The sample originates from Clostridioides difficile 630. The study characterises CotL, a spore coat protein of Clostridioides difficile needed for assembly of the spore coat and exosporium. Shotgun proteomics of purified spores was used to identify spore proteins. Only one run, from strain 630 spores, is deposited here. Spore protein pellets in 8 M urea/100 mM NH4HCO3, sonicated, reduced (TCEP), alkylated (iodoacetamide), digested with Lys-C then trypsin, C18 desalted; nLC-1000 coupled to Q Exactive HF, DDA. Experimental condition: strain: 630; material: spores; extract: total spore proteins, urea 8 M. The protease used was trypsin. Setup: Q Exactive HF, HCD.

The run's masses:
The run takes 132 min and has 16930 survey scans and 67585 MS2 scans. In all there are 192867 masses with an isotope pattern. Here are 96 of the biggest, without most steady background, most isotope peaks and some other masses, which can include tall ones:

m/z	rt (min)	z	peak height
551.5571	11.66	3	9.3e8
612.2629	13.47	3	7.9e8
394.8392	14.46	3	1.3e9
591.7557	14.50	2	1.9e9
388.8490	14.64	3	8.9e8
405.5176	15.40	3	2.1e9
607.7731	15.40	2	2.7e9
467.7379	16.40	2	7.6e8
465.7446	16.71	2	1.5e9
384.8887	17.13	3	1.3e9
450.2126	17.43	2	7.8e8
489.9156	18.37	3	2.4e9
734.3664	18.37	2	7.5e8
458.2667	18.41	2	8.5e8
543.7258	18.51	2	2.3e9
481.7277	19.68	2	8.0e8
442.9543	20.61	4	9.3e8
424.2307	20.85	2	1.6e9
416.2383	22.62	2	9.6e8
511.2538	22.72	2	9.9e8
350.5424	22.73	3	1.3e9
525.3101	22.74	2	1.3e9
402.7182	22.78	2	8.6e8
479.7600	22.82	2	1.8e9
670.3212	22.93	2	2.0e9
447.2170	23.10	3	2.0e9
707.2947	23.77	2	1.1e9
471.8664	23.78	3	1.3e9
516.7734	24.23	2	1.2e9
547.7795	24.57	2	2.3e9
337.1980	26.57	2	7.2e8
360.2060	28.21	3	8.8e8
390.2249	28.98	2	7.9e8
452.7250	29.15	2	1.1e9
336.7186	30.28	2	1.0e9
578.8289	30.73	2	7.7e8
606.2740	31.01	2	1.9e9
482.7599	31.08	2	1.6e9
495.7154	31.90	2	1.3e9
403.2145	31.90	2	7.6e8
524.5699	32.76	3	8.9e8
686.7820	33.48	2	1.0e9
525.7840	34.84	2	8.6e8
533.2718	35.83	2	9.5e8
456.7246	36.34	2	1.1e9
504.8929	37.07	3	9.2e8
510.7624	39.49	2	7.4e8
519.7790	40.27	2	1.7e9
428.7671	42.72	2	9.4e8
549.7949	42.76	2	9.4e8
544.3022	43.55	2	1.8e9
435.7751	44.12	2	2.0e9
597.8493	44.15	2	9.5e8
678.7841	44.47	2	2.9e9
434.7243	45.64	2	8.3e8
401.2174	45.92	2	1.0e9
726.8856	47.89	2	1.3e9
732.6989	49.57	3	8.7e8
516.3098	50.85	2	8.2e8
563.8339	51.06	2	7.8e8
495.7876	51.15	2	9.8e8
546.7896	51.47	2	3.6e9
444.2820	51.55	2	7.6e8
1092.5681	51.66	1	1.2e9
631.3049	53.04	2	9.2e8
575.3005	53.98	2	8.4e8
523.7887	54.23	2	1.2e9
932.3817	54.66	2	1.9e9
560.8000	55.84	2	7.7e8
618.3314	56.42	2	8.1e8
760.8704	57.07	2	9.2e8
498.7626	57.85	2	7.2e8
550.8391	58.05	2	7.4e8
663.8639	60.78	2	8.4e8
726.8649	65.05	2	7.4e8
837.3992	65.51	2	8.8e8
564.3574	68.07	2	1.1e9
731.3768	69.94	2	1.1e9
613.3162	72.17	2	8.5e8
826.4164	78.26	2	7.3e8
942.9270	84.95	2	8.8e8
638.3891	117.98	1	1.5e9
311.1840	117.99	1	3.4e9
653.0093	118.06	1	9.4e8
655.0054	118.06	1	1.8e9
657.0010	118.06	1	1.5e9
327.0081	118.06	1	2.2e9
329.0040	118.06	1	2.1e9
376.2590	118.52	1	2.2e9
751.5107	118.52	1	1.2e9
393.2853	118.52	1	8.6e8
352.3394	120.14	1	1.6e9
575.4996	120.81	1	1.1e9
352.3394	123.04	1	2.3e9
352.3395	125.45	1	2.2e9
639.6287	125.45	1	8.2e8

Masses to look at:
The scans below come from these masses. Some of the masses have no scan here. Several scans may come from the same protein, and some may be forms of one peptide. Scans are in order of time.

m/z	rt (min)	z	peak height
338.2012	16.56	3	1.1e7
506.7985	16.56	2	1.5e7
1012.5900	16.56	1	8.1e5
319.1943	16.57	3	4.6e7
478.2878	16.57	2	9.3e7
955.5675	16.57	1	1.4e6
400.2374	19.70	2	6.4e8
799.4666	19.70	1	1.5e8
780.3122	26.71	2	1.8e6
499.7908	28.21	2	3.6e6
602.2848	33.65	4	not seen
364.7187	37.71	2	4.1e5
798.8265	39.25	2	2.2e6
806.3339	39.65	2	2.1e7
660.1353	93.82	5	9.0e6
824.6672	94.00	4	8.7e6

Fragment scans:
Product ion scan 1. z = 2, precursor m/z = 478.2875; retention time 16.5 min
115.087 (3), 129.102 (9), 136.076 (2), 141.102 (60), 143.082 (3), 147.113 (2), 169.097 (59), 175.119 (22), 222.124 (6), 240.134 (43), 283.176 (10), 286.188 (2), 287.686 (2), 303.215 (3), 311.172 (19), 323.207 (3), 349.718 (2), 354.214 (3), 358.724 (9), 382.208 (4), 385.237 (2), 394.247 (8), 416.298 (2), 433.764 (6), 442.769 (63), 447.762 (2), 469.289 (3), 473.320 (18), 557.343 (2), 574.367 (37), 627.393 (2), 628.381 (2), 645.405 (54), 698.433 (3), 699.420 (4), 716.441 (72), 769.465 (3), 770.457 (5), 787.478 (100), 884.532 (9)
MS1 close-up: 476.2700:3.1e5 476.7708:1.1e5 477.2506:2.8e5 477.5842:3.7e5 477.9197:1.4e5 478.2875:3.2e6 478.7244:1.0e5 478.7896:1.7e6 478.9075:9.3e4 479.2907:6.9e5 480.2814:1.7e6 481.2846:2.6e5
Fragment assignments: 787.478 = y8, 716.441 = y7, 442.769 = y9(2+), 141.102 = a2, 169.097 = b2, 645.405 = y6, 240.134 = b3, 574.367 = y5, 175.119 = y1, 311.172 = b4, 473.320 = y4, 283.176 = a4, 358.724 = y7(2+), 884.532 = y9, 394.247 = y8(2+), 433.764 = y9-H2O(2+), 222.124 = b3-H2O, 770.457 = y8-NH3, 382.208 = b5, 699.420 = y7-NH3, 354.214 = a5, 323.207 = y6(2+), 769.465 = y8-H2O, 303.215 = y2, 698.433 = y7-H2O, 115.087 = int(AA-CO), 143.082 = int(AA), 557.343 = y5-NH3, 628.381 = y6-NH3, 627.393 = y6-H2O, 287.686 = y5(2+), 385.237 = y8-H2O(2+), 286.188 = y2-NH3, 416.298 = y3, 349.718 = y7-H2O(2+)
Suggested sequence: APAAATGIKR
Match confidence: 0.99

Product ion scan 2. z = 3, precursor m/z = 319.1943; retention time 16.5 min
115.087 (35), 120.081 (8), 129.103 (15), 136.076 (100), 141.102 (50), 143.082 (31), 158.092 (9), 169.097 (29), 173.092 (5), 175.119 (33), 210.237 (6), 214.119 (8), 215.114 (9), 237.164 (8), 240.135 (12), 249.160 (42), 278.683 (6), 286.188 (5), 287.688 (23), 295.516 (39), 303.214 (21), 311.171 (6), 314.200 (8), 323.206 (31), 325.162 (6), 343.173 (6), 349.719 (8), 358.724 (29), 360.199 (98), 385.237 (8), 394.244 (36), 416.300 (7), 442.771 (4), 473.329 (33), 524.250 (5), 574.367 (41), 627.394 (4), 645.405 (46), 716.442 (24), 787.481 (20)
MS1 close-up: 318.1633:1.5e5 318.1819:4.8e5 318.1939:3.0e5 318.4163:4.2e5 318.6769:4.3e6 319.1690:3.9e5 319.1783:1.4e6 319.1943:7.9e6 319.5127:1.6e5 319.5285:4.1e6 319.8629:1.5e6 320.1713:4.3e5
The same neutral mass as scan 1, at another charge and at about the same time. The peaks in common include scan 1's y5(2+), y6, y6(2+), y7, y7(2+), y8, y8(2+) and y9(2+).
Fragment assignments: 141.102 = a2, 645.405 = y6, 574.367 = y5, 295.516 = y9(3+), 394.244 = y8(2+), 115.087 = int(AA-CO), 175.119 = y1, 143.082 = int(AA), 323.206 = y6(2+), 358.724 = y7(2+), 169.097 = b2, 716.442 = y7, 287.688 = y5(2+), 303.214 = y2, 787.481 = y8, 240.135 = b3, 158.092 = y1-NH3, 214.119 = int(AAA), 314.200 = y6-H2O(2+), 237.164 = y4(2+), 349.719 = y7-H2O(2+), 385.237 = y8-H2O(2+), 416.300 = y3, 311.171 = b4, 278.683 = y5-H2O(2+), 286.188 = y2-NH3, 173.092 = int(AT), 442.771 = y9(2+), 627.394 = y6-H2O
Suggested sequence: APAAATGIKR
Match confidence: 0.99

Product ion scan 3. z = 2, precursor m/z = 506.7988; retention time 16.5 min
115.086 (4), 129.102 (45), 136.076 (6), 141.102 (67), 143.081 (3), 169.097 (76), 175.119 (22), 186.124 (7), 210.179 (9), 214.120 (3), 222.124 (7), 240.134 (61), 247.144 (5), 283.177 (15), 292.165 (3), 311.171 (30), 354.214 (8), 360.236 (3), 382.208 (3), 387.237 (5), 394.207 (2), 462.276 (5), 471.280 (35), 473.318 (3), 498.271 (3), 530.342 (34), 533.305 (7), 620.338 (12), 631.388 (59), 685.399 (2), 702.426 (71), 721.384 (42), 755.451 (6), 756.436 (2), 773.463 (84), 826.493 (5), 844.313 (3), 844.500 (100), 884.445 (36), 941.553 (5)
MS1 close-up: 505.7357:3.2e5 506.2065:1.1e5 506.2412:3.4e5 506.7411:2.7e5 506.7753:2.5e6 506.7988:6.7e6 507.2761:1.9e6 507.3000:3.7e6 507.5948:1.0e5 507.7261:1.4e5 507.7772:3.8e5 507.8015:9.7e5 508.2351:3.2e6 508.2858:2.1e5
Compared with scan 2, the neutral mass is about 57.02 Da heavier. Recurring here: that scan's b2, b3, b4 and y1. Moved by the same mass: that scan's y2 to 360.236, y3 to 473.318, y5 to 631.388, y6 to 702.426, y7 to 773.463.
Fragment assignments: 844.500 = y8, 773.463 = y7, 169.097 = b2, 702.426 = y6, 141.102 = a2, 240.134 = b3, 631.388 = y5, 471.280 = y9(2+), 530.342 = y4, 311.171 = b4, 175.119 = y1, 283.177 = a4, 354.214 = a5, 222.124 = b3-H2O, 755.451 = y7-H2O, 826.493 = y8-H2O, 462.276 = y9-H2O(2+), 941.553 = y9, 387.237 = y7(2+), 115.086 = int(AA-CO), 214.120 = int(AAA), 360.236 = y2, 382.208 = b5, 143.081 = int(AA), 473.318 = y3, 685.399 = y6-NH3, 756.436 = y7-NH3
Suggested sequence: APAAATGIK[Carbamidomethyl]R
Match confidence: 0.90

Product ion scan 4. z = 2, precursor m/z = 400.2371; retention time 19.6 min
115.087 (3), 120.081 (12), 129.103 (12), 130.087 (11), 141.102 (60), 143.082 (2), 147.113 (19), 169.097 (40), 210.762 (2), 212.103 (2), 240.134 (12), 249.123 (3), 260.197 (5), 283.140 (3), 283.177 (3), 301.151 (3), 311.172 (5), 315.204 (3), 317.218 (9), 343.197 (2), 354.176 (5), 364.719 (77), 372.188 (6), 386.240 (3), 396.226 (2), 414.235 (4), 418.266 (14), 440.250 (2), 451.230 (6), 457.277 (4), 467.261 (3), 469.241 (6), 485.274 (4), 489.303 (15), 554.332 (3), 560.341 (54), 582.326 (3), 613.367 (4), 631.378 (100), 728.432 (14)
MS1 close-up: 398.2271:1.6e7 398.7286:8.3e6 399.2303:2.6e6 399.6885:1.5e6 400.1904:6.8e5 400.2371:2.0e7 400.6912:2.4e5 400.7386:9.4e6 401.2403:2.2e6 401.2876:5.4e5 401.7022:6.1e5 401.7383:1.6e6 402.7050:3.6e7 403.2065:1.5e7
Relative to scan 1, this peptide measures about 156.10 Da lighter. Shared peaks include that scan's b2, b3 and b4. Moved by the same mass: that scan's y2 to 147.113 (y1 here), y3 to 260.197 (y2 here), y4 to 317.218 (y3 here), y5 to 418.266 (y4 here), y6 to 489.303 (y5 here).
Fragment assignments: 631.378 = y7, 364.719 = y8(2+), 141.102 = a2, 560.341 = y6, 169.097 = b2, 147.113 = y1, 489.303 = y5, 418.266 = y4, 728.432 = y8, 240.134 = b3, 129.103 = y1-H2O, 130.087 = y1-NH3, 317.218 = y3, 469.241 = int(PAAATG), 311.172 = b4, 260.197 = y2, 613.367 = y7-H2O, 301.151 = int(AATG), 115.087 = int(AA-CO), 283.177 = a4, 343.197 = int(ATGI), 143.082 = int(AA)
Suggested sequence: APAAATGIK
Match confidence: 0.99

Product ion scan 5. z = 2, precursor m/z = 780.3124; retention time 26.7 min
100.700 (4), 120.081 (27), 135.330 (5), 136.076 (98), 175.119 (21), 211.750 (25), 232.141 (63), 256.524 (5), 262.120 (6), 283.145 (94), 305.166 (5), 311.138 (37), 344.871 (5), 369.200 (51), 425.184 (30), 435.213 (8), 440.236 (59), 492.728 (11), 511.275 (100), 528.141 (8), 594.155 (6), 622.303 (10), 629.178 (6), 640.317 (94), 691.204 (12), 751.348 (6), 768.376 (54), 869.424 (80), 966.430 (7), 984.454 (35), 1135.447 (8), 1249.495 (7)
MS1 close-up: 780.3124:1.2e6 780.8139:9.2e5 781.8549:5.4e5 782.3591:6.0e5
Fragment assignments: 511.275 = y5, 136.076 = immonium Y, 640.317 = y6, 283.145 = a2, 869.424 = y8, 232.141 = y2, 440.236 = y4, 768.376 = y7, 369.200 = y3, 311.138 = b2, 984.454 = y9, 425.184 = b3, 120.081 = immonium F, 175.119 = y1, 691.204 = b5, 492.728 = y9(2+), 622.303 = y6-H2O, 1135.447 = y10, 435.213 = y8(2+), 528.141 = int(FNC[Trioxidation]D), 1249.495 = y11, 966.430 = y9-H2O, 262.120 = int(FN), 751.348 = y7-NH3
Suggested sequence: YFNC[Trioxidation]DTQEAAHGR
Match confidence: 0.90

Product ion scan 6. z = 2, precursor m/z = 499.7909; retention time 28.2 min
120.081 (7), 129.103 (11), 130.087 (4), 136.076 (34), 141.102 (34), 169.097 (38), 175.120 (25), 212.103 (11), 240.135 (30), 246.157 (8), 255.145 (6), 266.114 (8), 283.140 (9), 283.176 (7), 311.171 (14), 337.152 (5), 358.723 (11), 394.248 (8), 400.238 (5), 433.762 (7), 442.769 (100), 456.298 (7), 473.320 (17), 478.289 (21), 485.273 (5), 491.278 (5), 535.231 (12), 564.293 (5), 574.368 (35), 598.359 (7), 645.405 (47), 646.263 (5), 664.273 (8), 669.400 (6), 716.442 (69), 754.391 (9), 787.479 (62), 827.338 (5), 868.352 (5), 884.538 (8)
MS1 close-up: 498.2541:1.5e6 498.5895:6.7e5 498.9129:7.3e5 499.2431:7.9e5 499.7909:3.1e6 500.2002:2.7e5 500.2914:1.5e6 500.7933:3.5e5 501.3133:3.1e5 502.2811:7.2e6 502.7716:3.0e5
Against scan 2, this peptide measures about 43.01 Da heavier. Shared peaks include that scan's y1, y5, y6, y7, y7(2+), y8 and y9(2+). Moved by the same mass: that scan's b2 to 212.103, b3 to 283.140.
Fragment assignments: 442.769 = y9(2+), 716.442 = y7, 787.479 = y8, 645.405 = y6, 169.097 = int(PA), 574.368 = y5, 141.102 = int(PA-CO), 240.135 = int(PAA), 175.120 = y1, 473.320 = y4, 311.171 = int(PAAA), 358.723 = y7(2+), 212.103 = b2, 283.140 = b3, 884.538 = y9, 456.298 = y4-NH3, 433.762 = y9-H2O(2+), 255.145 = a3, 491.278 = parent-NH3(2+)
Suggested sequence: [Carbamyl]-APAAATGIKR
Match confidence: 0.85
Alternatives: other (confidence 0.15)

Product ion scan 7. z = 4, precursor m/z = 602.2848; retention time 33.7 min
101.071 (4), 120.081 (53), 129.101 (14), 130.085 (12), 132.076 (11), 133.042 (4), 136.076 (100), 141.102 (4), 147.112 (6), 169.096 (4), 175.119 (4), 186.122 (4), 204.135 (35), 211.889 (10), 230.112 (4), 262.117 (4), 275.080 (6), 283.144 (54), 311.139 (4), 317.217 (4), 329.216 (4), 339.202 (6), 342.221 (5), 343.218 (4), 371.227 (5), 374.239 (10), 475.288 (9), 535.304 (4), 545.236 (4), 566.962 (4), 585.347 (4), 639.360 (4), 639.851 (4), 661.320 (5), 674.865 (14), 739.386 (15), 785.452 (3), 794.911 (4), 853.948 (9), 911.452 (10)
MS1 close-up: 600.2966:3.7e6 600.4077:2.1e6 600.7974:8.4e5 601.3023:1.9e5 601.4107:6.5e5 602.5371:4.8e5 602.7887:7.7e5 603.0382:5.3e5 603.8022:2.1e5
Fragment assignments: none
Suggested sequence: not identified

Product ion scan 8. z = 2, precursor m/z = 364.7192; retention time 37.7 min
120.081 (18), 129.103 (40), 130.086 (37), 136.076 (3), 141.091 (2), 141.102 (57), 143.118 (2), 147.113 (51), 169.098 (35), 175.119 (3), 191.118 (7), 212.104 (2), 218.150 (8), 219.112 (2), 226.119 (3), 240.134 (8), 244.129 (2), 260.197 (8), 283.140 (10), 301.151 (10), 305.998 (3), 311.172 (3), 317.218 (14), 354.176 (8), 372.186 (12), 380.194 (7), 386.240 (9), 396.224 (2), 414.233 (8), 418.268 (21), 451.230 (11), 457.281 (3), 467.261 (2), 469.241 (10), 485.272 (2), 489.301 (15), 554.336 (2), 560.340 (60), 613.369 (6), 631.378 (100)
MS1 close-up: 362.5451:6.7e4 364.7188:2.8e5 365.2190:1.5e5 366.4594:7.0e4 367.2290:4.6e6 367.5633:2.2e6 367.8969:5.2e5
Compared with scan 4, this peptide measures about 71.04 Da lighter. The peaks in common include scan 4's y1, y2, y3, y4, y5, y6 and y7. Shifted by that mass: scan 4's b3 to 169.098 (b2 here), b4 to 240.134 (b3 here).
Fragment assignments: 631.378 = y7, 560.340 = y6, 141.102 = a2, 147.113 = y1, 129.103 = y1-H2O, 130.086 = y1-NH3, 169.098 = b2, 418.268 = y4, 489.301 = y5, 317.218 = y3, 451.230 = b6-H2O, 469.241 = b6, 301.151 = int(AATG), 240.134 = b3, 260.197 = y2, 613.369 = y7-H2O, 311.172 = b4, 226.119 = int(AAT-H2O), 244.129 = int(AAT)
Suggested sequence: PAAATGIK
Match confidence: 0.99

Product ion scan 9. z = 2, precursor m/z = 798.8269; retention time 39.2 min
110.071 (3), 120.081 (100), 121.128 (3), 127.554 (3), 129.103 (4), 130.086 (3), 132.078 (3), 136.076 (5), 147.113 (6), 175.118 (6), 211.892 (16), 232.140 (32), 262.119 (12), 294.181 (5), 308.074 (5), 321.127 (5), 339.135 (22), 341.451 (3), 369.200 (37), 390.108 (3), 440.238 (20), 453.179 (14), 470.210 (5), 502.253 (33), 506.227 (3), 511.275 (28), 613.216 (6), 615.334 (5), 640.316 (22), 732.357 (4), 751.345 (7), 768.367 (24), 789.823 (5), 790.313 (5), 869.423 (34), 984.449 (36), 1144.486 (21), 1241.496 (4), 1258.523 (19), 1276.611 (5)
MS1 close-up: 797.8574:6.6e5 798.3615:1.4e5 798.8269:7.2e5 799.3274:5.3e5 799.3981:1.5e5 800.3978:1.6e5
Against scan 5, the neutral mass is about 37.03 Da heavier. Recurring here: that scan's y2, y3, y4, y5, y6, y7, y8 and y9.
Fragment assignments: 120.081 = immonium F, 369.200 = y3, 984.449 = y9, 869.423 = y8, 232.140 = y2, 511.275 = y5, 768.367 = y7, 339.135 = b2, 640.316 = y6, 1144.486 = y10, 440.238 = y4, 1258.523 = y11, 453.179 = b3, 262.119 = int(FN), 751.345 = y7-NH3, 175.118 = y1, 136.076 = immonium Y, 789.823 = parent-H2O(2+), 790.313 = parent-NH3(2+), 321.127 = b2-H2O, 1241.496 = y11-NH3, 110.071 = immonium H, 390.108 = int(NC[Carbamidomethyl]D)
Suggested sequence: [Formyl]-YFNC[Carbamidomethyl]DTQEAAHGR
Match confidence: 0.85
Alternatives: other (confidence 0.15)

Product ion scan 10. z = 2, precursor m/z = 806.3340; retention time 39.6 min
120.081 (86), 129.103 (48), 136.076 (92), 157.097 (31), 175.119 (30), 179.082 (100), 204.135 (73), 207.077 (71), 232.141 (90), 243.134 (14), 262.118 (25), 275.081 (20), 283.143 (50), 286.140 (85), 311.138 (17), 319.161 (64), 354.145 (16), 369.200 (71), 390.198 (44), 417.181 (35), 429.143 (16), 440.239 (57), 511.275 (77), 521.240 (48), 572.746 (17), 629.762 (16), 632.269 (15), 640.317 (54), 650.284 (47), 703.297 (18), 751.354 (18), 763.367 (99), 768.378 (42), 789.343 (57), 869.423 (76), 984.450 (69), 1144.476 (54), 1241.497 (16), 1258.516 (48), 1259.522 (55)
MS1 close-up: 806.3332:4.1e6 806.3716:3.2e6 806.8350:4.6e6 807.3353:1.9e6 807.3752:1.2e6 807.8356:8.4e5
Compared with scan 9, this peptide measures about 15.01 Da heavier. Shared peaks include scan 9's y4, y5, y6, y7, y8, y9, y10 and y11. Moved by the same mass: that scan's b2 to 354.145.
Fragment assignments: 179.082 = a1, 136.076 = immonium Y, 232.141 = y2, 120.081 = immonium F, 511.275 = y5, 869.423 = y8, 369.200 = y3, 207.077 = b1, 984.450 = y9, 440.239 = y4, 1259.522 = y11 13C, 1144.476 = y10, 640.317 = y6, 1258.516 = y11, 768.378 = y7, 175.119 = y1, 262.118 = int(FN), 275.081 = int(NC[Carbamidomethyl]), 703.297 = y12(2+), 751.354 = y7-NH3, 572.746 = y10(2+), 354.145 = b2, 629.762 = y11(2+), 1241.497 = y11-NH3
Suggested sequence: [Carbamyl]-YFNC[Carbamidomethyl]DTQEAAHGR
Match confidence: 0.90

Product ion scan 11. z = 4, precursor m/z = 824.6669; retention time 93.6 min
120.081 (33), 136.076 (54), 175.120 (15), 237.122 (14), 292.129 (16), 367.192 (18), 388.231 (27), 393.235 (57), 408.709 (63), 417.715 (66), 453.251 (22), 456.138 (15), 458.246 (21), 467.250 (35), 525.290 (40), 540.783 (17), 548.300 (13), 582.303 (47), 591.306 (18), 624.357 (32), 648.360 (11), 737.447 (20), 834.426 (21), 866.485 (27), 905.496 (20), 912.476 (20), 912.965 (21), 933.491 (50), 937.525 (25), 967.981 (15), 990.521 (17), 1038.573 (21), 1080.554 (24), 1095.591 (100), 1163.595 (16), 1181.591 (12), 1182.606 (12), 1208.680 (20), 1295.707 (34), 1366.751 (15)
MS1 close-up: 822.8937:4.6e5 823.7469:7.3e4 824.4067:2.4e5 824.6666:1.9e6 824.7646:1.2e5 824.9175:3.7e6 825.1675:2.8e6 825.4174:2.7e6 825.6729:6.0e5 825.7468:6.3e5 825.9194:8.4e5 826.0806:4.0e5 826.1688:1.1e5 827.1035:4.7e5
Fragment assignments: 1095.591 = y11, 417.715 = b7(2+), 408.709 = b7-H2O(2+), 393.235 = b3, 136.076 = immonium Y, 933.491 = b8, 582.303 = b10-H2O(2+), 525.290 = y5, 467.250 = b8(2+), 1295.707 = y13, 120.081 = immonium F, 624.357 = y6, 388.231 = y4, 866.485 = y8, 937.525 = y9, 1080.554 = b9, 458.246 = b8-H2O(2+), 1038.573 = y10, 834.426 = b7, 1208.680 = y12, 737.447 = y7, 912.476 = y19(2+), 905.496 = a8, 367.192 = b6(2+), 591.306 = b10(2+), 540.783 = b9(2+), 1163.595 = b10-H2O, 292.129 = int(YQ), 175.120 = y1, 967.981 = y20-NH3(2+), 1366.751 = y14, 548.300 = y11(2+), 648.360 = y13(2+)
Suggested sequence: RVHPENTVFTYQGDGDLASIGTAEIVHAAAR
Match confidence: 0.99

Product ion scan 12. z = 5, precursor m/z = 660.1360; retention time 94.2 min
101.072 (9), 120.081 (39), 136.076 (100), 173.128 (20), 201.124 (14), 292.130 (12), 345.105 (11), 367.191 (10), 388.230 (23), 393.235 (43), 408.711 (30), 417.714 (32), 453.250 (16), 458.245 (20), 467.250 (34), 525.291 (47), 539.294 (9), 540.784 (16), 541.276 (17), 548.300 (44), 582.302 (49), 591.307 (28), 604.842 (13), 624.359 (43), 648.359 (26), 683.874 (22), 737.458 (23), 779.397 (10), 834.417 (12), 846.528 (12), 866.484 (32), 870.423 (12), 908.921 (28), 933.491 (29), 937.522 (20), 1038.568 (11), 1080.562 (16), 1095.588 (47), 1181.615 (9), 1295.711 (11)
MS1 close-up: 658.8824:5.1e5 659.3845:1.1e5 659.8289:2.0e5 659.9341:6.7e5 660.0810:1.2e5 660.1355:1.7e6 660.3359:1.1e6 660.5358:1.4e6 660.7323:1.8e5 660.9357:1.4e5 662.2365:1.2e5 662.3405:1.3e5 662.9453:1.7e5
Fragment assignments: 136.076 = immonium Y, 582.302 = b10-H2O(2+), 525.291 = y5, 1095.588 = y11, 548.300 = y11(2+), 393.235 = b3, 624.359 = y6, 120.081 = b2-NH3(2+), 467.250 = b8(2+), 417.714 = b7(2+), 866.484 = y8, 408.711 = b7-H2O(2+), 933.491 = b8, 591.307 = b10(2+), 908.921 = b16(2+), 648.359 = y13(2+), 388.230 = y4, 683.874 = y14(2+), 937.522 = y9, 173.128 = int(TV-CO), 458.245 = b8-H2O(2+), 1080.562 = b9, 540.784 = b9(2+), 201.124 = int(TV), 604.842 = y12(2+), 292.130 = int(YQ), 834.417 = b7, 345.105 = int(GDGD), 1295.711 = y13, 1038.568 = y10, 367.191 = b6(2+), 1181.615 = b10, 539.294 = y11-H2O(2+), 101.072 = immonium Q
Suggested sequence: RVHPENTVFTYQGDGDLASIGTAEIVHAAAR isolated at M+1
Match confidence: 0.99

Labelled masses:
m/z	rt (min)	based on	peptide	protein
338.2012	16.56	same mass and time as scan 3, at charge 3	APAAATGIK[Carbamidomethyl]R	Ferredoxin/flavodoxin oxidoreductase,beta subunit (Q18CK7)
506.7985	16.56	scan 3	APAAATGIK[Carbamidomethyl]R	Ferredoxin/flavodoxin oxidoreductase,beta subunit (Q18CK7)
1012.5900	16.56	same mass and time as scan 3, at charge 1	APAAATGIK[Carbamidomethyl]R	Ferredoxin/flavodoxin oxidoreductase,beta subunit (Q18CK7)
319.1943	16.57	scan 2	APAAATGIKR	Ferredoxin/flavodoxin oxidoreductase,beta subunit (Q18CK7)
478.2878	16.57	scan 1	APAAATGIKR	Ferredoxin/flavodoxin oxidoreductase,beta subunit (Q18CK7)
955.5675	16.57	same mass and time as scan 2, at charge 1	APAAATGIKR	Ferredoxin/flavodoxin oxidoreductase,beta subunit (Q18CK7)
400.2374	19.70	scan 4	APAAATGIK	Ferredoxin/flavodoxin oxidoreductase,beta subunit (Q18CK7)
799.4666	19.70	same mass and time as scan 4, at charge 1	APAAATGIK	Ferredoxin/flavodoxin oxidoreductase,beta subunit (Q18CK7)
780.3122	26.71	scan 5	YFNC[Trioxidation]DTQEAAHGR	Ferredoxin/flavodoxin oxidoreductase,beta subunit (Q18CK7)
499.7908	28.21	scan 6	[Carbamyl]-APAAATGIKR	Ferredoxin/flavodoxin oxidoreductase,beta subunit (Q18CK7)
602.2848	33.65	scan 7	unlabelled	-
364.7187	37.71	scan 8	PAAATGIK	Ferredoxin/flavodoxin oxidoreductase,beta subunit (Q18CK7)
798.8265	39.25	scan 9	[Formyl]-YFNC[Carbamidomethyl]DTQEAAHGR	Ferredoxin/flavodoxin oxidoreductase,beta subunit (Q18CK7)
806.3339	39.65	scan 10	[Carbamyl]-YFNC[Carbamidomethyl]DTQEAAHGR	Ferredoxin/flavodoxin oxidoreductase,beta subunit (Q18CK7)
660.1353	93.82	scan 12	RVHPENTVFTYQGDGDLASIGTAEIVHAAAR isolated at M+1	Ferredoxin/flavodoxin oxidoreductase,beta subunit (Q18CK7)
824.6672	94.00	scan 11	RVHPENTVFTYQGDGDLASIGTAEIVHAAAR	Ferredoxin/flavodoxin oxidoreductase,beta subunit (Q18CK7)

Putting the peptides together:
- Scans 1, 2, 3, 4, 5, 6, 8, 9, 10, 11 and 12: 5 peptides of Ferredoxin/flavodoxin oxidoreductase,beta subunit (CD630_01170, Q18CK7). These scans cover residues 59-111 of its 250 residues.